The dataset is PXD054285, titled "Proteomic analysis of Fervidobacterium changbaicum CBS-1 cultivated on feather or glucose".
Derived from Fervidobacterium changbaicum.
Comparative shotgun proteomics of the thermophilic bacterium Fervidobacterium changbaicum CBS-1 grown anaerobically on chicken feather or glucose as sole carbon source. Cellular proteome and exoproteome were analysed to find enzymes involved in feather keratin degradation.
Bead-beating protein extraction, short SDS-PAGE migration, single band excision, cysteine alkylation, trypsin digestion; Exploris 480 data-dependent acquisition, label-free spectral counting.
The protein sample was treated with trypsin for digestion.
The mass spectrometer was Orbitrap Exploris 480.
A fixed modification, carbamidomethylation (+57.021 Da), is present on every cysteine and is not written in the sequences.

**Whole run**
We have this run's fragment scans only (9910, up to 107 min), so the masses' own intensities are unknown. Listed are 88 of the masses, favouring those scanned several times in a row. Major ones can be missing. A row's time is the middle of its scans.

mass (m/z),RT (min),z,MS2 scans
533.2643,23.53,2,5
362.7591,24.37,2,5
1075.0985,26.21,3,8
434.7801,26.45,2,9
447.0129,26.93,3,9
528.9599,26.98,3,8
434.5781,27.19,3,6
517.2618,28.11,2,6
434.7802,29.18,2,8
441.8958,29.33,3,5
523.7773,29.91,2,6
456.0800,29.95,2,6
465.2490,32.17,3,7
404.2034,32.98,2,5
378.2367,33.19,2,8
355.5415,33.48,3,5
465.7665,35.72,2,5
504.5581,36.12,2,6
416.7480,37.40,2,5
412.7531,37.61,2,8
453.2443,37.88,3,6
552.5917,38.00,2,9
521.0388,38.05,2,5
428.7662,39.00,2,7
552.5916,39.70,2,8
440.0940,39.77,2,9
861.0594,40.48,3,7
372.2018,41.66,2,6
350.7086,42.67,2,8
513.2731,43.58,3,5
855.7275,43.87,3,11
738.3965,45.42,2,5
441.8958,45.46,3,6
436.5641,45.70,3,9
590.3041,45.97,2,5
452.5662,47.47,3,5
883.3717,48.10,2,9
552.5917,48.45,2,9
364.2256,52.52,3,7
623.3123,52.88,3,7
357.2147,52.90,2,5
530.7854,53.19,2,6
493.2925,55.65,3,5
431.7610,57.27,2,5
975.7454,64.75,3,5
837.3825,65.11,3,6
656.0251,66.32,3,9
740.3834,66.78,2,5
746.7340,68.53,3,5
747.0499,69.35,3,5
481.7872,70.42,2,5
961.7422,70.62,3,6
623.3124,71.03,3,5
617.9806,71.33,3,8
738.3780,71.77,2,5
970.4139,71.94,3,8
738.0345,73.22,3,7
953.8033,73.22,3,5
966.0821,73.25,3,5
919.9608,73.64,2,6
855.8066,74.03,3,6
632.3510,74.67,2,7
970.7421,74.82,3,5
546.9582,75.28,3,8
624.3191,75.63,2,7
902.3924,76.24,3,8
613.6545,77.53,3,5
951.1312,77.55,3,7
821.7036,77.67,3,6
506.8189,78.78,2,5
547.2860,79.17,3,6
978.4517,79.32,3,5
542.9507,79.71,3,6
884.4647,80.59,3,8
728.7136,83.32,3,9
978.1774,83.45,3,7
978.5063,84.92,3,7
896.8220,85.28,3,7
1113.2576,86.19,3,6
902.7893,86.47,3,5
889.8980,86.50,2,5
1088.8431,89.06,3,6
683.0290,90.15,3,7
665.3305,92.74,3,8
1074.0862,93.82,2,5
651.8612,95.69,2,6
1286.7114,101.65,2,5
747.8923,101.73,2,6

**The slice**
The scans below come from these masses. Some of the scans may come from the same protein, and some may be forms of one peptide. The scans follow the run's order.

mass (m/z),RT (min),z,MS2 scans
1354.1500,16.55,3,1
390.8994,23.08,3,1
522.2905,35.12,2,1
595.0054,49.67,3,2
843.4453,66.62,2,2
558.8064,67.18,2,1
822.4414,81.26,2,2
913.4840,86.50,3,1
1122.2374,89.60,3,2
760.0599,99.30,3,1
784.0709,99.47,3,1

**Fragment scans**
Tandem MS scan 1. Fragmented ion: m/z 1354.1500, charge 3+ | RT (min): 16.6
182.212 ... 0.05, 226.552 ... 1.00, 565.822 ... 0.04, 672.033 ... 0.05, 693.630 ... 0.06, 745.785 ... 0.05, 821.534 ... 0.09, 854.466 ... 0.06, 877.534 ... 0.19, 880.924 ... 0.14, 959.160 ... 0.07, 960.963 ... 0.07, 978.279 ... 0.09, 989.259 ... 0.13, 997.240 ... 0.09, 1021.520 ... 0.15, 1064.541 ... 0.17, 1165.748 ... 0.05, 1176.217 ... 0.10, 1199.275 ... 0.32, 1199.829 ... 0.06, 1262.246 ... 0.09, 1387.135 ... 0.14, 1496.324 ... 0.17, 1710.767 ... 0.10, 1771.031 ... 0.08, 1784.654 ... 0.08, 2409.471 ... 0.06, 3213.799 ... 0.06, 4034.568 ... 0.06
Top hit: no peptide assigned

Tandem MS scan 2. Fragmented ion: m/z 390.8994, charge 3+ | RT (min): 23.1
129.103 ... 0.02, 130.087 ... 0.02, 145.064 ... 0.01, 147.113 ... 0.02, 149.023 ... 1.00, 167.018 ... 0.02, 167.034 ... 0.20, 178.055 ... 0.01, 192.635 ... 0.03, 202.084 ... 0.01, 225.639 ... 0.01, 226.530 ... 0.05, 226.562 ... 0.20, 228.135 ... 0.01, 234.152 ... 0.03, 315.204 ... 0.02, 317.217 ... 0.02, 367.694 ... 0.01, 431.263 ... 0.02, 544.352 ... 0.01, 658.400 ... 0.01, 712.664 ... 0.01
Top hit: KVSPTNLNGIK (high, 90%)
Protein: DUF3798 domain-containing protein (CBS1_05965, A0ABX5QSL4)
Annotation: 129.103 [y1-H2O]; 130.087 [y1-NH3]; 147.113 [y1]; 315.204 [b3]; 317.217 [y3]; 431.263 [y4]; 544.352 [y5]; 658.400 [y6]

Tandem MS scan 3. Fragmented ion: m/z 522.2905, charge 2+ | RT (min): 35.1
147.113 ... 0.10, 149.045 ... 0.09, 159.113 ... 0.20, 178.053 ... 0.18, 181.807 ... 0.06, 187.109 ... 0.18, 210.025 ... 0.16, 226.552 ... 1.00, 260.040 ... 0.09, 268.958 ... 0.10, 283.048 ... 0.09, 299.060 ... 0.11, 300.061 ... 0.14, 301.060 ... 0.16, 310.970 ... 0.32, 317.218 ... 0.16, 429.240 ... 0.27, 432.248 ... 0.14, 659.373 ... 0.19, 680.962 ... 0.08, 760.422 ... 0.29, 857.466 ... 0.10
Top hit: VSPTNLN(deam)GIK (very high, 98%)
Protein: DUF3798 domain-containing protein (CBS1_05965, A0ABX5QSL4)
Annotation: 147.113 [y1]; 159.113 [a2]; 187.109 [b2]; 317.218 [y3]; 429.240 [y8^2]; 432.248 [y4]; 659.373 [y6]; 760.422 [y7]; 857.466 [y8]

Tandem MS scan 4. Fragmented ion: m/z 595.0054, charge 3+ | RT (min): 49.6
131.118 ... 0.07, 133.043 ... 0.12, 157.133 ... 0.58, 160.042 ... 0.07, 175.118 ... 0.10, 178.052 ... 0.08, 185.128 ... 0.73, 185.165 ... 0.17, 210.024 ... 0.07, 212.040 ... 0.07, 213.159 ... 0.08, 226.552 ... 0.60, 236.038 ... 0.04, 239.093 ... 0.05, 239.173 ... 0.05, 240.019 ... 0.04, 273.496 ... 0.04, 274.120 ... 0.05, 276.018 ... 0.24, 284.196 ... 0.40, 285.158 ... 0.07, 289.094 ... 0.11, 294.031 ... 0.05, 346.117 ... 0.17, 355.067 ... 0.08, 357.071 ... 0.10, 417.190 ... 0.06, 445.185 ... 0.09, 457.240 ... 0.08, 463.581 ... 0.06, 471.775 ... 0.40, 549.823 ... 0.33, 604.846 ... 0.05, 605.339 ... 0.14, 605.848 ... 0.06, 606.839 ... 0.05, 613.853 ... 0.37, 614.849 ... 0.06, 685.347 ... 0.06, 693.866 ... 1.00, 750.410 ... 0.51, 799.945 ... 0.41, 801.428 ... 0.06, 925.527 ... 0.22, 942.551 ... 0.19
Top hit: AIVICQGVPGTTAAIRR (high, 90%)
Protein: DUF3798 domain-containing protein (CBS1_05965, A0ABX5QSL4)
Annotation: 133.043 [Imm-C(cam)]; 157.133 [a2]; 175.118 [y1]; 185.128 [b2]; 185.165 [internal IV-CO]; 213.159 [internal IV]; 274.120 [internal IC]; 284.196 [b3]; 285.158 [internal QGV]; 289.094 [internal CQ]; 346.117 [internal CQG]; 445.185 [internal CQGV]; 471.775 [y9^2]; 549.823 [y11^2]; 604.846 [y12-H2O^2]; 605.339 [y12-NH3^2]; 613.853 [y12^2]; 685.347 [y13-NH3^2]; 693.866 [y13^2]; 750.410 [y14^2]; 799.945 [y15^2]; 925.527 [y9-NH3]; 942.551 [y9]

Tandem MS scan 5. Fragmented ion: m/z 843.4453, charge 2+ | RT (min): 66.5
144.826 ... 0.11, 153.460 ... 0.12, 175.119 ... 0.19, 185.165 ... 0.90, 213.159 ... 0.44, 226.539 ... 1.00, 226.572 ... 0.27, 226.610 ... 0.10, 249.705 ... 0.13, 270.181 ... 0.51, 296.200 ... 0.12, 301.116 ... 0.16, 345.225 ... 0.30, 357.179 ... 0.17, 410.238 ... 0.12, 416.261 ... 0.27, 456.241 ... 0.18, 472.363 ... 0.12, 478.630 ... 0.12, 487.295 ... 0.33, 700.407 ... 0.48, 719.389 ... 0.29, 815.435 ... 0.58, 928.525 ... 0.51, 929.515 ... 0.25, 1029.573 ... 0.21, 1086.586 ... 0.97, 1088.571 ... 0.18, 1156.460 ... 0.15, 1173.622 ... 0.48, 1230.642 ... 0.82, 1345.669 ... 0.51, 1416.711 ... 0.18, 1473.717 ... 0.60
Top hit: VLGADGSGTLDNVAAGIR (very high, 99%)
Protein: Peptidase S8 (CBS1_03285, A0ABX5QQX6)
Annotation: 175.119 [y1]; 185.165 [a2]; 213.159 [b2]; 270.181 [b3]; 301.116 [internal GADG]; 345.225 [y3]; 357.179 [internal LGAD]; 416.261 [y4]; 456.241 [b5]; 487.295 [y5]; 700.407 [y7]; 815.435 [y8]; 928.525 [y9]; 1029.573 [y10]; 1086.586 [y11]; 1173.622 [y12]; 1230.642 [y13]; 1345.669 [y14]; 1416.711 [y15]; 1473.717 [y16]

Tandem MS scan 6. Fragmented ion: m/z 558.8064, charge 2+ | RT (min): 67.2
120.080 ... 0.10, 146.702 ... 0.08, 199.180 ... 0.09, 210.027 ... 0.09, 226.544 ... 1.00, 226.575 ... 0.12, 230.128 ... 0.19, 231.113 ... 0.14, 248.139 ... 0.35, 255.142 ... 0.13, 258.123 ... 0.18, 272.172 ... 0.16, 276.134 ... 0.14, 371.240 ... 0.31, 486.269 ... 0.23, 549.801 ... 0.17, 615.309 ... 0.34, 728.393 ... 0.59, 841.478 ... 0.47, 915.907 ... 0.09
Top hit: QFILEDVPR (very high, 99%)
Protein: DUF3798 domain-containing protein (CBS1_05965, A0ABX5QSL4)
Annotation: 120.080 [Imm-F]; 248.139 [a2]; 255.142 [y2-NH3]; 258.123 [b2-H2O]; 272.172 [y2]; 276.134 [b2]; 371.240 [y3]; 486.269 [y4]; 549.801 [precursor-H2O^2]; 615.309 [y5]; 728.393 [y6]; 841.478 [y7]

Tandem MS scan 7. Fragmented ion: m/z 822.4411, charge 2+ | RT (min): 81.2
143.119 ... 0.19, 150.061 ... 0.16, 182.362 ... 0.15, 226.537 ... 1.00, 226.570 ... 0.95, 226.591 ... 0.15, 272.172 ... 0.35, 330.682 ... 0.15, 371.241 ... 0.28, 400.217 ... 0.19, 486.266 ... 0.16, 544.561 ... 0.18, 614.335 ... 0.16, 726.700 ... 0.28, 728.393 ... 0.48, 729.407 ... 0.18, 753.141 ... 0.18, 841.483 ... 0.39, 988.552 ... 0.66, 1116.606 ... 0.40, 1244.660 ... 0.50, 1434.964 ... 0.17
Against scan 6, the neutral mass is about 527.27 Da heavier. The peaks in common include scan 6's y2, y3, y4, y6 and y7.
Top hit: GLTGAQQFILEDVPR (very high, 99%)
Protein: DUF3798 domain-containing protein (CBS1_05965, A0ABX5QSL4)
Annotation: 143.119 [a2]; 272.172 [y2]; 371.241 [y3]; 400.217 [b5]; 486.266 [y4]; 728.393 [y6]; 841.483 [y7]; 988.552 [y8]; 1116.606 [y9]; 1244.660 [y10]

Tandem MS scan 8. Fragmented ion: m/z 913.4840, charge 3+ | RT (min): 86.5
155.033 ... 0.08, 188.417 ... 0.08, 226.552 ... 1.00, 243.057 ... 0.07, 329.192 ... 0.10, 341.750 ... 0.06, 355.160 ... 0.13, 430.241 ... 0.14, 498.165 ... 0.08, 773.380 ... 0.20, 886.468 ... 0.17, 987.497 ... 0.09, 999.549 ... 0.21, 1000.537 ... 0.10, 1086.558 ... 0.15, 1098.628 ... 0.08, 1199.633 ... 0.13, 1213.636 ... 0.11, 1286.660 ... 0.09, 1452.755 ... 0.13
Top hit: VVGVPHEDPGVISPAADVILEVDTPGR (high, 90%)
Protein: DUF3798 domain-containing protein (CBS1_05965, A0ABX5QSL4)
Annotation: 329.192 [y3]; 355.160 [internal PAAD]; 430.241 [y4]; 773.380 [y7]; 886.468 [y8]; 987.497 [b10]; 999.549 [y9]; 1086.558 [b11]; 1098.628 [y10]; 1199.633 [b12]; 1213.636 [y11]; 1286.660 [b13]; 1452.755 [y14]

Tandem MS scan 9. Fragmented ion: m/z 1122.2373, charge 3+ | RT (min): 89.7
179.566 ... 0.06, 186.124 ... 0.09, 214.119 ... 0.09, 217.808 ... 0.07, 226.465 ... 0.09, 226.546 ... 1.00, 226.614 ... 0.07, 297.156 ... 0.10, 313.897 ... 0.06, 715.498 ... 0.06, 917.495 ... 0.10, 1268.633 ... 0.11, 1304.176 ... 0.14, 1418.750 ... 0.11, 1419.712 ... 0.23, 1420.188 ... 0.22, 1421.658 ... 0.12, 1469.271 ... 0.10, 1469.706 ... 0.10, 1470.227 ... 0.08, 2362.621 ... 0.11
Top hit: NVTLVCAAGNENRPSLSYPAAYVETIAVGATR (low, 60%); or something else (low, 40%)
Protein: Peptidase S8 (CBS1_03285, A0ABX5QQX6), if the peptide is right
Annotation: 186.124 [a2]; 214.119 [b2]; 297.156 [b3-H2O]; 917.495 [y9]; 1268.633 [y24^2]; 1304.176 [y25^2]; 1418.750 [y14]; 1419.712 [y27^2]

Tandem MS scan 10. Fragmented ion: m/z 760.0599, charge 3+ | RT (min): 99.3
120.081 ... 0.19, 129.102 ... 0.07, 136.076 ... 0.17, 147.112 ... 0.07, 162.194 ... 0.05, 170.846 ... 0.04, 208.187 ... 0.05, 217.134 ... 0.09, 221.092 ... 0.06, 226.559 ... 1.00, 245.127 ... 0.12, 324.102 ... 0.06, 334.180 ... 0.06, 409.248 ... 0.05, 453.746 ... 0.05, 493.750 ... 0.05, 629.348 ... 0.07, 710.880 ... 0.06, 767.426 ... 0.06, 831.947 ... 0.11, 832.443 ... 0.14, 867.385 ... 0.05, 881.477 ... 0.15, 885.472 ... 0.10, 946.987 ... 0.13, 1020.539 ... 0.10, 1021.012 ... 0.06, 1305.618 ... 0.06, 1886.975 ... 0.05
Top hit: YGLLGENILGTDFSFELYVK (high, 90%)
Annotation: 120.081 [Imm-F]; 129.102 [y1-H2O]; 136.076 [Imm-Y]; 147.112 [y1]; 221.092 [b2]; 334.180 [b3]; 409.248 [y3]; 885.472 [y7]; 1020.539 [y18-H2O^2]; 1021.012 [y18-NH3^2]; 1305.618 [y11]

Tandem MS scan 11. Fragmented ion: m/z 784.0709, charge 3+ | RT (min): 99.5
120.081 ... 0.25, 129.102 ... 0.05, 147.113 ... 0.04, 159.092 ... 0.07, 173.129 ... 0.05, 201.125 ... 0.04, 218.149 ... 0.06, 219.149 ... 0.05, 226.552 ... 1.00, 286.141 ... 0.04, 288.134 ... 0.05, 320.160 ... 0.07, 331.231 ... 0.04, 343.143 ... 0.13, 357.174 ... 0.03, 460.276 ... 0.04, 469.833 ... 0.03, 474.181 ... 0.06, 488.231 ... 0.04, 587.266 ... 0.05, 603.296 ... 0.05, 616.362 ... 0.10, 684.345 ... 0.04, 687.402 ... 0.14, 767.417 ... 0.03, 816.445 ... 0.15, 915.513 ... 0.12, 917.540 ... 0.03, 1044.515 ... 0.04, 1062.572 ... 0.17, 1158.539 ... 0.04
Top hit: FATWPVPMNMLFVEAGVEIAK (very high, 99%)
Protein: DUF3798 domain-containing protein (CBS1_05965, A0ABX5QSL4)
Annotation: 120.081 [Imm-F]; 129.102 [y1-H2O]; 147.113 [y1]; 159.092 [Imm-W]; 201.125 [y2-NH3]; 218.149 [y2]; 286.141 [internal GVE]; 288.134 [internal TW]; 320.160 [b3]; 331.231 [y3]; 343.143 [internal PMN]; 357.174 [internal VEAG]; 460.276 [y4]; 474.181 [internal PMNM]; 488.231 [b4-H2O]; 587.266 [internal PMNML]; 603.296 [b5]; 616.362 [y6]; 684.345 [b6-H2O]; 687.402 [y7]; 816.445 [y8]; 915.513 [y9]; 1062.572 [y10]

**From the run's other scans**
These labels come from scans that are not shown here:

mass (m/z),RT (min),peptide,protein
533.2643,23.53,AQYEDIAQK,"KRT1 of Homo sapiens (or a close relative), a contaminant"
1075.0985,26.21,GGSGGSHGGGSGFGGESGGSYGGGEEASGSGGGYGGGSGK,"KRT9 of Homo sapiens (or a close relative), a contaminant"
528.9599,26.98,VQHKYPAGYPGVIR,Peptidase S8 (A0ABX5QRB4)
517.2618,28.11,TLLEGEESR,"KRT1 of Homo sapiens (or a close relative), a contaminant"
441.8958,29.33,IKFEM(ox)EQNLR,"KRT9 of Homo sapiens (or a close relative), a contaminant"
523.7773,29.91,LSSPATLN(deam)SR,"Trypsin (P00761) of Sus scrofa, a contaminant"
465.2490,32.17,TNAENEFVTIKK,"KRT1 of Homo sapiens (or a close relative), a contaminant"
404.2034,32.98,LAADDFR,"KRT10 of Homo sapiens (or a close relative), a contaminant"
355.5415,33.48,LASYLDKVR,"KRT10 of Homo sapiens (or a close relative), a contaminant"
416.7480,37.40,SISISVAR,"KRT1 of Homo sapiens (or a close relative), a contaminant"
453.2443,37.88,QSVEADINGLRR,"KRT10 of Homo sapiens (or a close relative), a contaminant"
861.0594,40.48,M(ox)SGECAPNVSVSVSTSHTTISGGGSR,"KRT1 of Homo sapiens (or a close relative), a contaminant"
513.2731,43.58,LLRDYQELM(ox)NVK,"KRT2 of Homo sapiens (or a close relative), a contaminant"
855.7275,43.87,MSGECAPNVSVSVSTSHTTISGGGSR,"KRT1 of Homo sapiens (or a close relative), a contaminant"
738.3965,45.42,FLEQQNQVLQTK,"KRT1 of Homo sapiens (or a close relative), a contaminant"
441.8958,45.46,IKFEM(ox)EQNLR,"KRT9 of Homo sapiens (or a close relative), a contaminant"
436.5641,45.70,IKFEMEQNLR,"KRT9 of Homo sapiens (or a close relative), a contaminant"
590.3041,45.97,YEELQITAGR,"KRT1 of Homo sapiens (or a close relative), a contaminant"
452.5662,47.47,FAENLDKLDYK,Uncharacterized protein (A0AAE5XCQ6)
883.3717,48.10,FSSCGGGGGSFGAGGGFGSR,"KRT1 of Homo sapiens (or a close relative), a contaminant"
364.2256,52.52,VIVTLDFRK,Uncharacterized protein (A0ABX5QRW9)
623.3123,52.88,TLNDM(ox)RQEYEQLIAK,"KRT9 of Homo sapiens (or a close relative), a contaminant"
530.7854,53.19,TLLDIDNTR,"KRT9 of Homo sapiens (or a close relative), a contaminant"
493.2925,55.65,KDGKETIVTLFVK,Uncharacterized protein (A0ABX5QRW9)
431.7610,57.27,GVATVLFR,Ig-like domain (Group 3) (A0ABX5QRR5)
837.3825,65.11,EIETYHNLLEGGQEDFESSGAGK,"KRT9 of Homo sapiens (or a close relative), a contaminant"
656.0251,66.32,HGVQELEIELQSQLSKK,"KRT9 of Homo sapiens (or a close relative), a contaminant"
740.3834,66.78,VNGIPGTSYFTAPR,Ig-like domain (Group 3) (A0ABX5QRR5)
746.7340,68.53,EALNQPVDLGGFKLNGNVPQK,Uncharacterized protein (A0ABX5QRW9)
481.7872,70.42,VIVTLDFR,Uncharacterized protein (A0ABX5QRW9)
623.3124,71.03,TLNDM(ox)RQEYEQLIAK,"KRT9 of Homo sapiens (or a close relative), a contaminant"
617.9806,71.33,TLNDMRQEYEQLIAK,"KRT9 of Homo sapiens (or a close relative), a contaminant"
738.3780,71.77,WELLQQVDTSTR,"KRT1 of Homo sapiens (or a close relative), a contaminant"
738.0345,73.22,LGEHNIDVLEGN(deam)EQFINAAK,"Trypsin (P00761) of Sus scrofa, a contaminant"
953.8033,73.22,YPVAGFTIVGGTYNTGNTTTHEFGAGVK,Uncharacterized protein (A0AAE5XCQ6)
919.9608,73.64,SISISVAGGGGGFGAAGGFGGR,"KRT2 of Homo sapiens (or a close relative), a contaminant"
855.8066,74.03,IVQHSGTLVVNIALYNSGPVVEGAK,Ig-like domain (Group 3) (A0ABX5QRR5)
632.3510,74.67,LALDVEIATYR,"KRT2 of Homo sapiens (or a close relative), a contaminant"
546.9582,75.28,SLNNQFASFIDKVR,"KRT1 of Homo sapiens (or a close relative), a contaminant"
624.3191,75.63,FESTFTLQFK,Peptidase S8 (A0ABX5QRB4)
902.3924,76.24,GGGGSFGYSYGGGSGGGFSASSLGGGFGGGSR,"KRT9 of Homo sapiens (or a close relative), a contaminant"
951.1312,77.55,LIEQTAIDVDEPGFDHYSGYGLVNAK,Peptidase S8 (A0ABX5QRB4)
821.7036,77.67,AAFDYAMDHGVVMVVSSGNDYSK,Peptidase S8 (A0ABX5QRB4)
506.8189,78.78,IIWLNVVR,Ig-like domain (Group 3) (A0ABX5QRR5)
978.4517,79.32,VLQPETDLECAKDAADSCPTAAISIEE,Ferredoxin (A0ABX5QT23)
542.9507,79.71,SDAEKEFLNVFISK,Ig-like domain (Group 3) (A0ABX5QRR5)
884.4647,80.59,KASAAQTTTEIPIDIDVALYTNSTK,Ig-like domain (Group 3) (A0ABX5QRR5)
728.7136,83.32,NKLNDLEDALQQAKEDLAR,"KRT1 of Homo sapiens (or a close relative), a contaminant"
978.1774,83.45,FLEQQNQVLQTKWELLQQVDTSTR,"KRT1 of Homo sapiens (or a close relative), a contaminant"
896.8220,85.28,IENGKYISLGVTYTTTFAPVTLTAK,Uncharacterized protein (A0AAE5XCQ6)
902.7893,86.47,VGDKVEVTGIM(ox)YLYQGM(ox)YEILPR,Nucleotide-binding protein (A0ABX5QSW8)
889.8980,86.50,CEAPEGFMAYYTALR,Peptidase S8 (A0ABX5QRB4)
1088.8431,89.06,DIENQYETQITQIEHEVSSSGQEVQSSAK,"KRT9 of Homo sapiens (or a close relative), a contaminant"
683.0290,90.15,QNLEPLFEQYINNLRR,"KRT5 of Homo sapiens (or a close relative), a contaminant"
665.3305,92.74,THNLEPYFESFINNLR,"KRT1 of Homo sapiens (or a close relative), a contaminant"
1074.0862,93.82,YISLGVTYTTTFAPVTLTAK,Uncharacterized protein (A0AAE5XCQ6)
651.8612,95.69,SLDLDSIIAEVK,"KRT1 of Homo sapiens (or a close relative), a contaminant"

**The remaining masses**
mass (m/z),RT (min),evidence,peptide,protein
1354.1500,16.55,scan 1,unassigned,-
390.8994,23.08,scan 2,KVSPTNLNGIK,DUF3798 domain-containing protein (A0ABX5QSL4)
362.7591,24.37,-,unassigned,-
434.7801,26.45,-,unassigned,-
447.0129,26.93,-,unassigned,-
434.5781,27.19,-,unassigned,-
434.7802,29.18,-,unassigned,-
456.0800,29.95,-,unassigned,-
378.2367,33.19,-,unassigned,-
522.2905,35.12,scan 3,VSPTNLN(deam)GIK,DUF3798 domain-containing protein (A0ABX5QSL4)
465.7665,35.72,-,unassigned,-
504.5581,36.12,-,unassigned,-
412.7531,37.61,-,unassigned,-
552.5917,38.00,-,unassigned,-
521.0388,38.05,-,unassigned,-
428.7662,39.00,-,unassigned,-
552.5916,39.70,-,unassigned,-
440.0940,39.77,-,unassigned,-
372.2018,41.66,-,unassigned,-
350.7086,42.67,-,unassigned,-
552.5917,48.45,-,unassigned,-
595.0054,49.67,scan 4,AIVICQGVPGTTAAIRR,DUF3798 domain-containing protein (A0ABX5QSL4)
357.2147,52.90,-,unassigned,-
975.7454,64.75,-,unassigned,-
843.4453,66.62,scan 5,VLGADGSGTLDNVAAGIR,Peptidase S8 (A0ABX5QQX6)
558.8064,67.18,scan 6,QFILEDVPR,DUF3798 domain-containing protein (A0ABX5QSL4)
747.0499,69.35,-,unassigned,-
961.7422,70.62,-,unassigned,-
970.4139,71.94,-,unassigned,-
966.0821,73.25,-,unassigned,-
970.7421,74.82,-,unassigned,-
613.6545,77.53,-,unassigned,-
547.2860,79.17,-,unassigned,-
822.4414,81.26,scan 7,GLTGAQQFILEDVPR,DUF3798 domain-containing protein (A0ABX5QSL4)
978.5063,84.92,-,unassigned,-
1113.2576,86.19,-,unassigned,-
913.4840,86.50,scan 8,VVGVPHEDPGVISPAADVILEVDTPGR,DUF3798 domain-containing protein (A0ABX5QSL4)
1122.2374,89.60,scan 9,NVTLVCAAGNENRPSLSYPAAYVETIAVGATR (uncertain),"Peptidase S8 (A0ABX5QQX6), if the peptide is right"
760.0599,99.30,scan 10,YGLLGENILGTDFSFELYVK,-
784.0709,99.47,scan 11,FATWPVPMNMLFVEAGVEIAK,DUF3798 domain-containing protein (A0ABX5QSL4)
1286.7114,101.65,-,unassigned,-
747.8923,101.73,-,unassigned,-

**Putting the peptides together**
- Scans 2, 3, 4, 6, 7, 8 and 11: 7 peptides of DUF3798 domain-containing protein (CBS1_05965, A0ABX5QSL4). These scans cover residues 84-100, 111-137, 198-212, 293-313 and 319-329 of its 371 residues.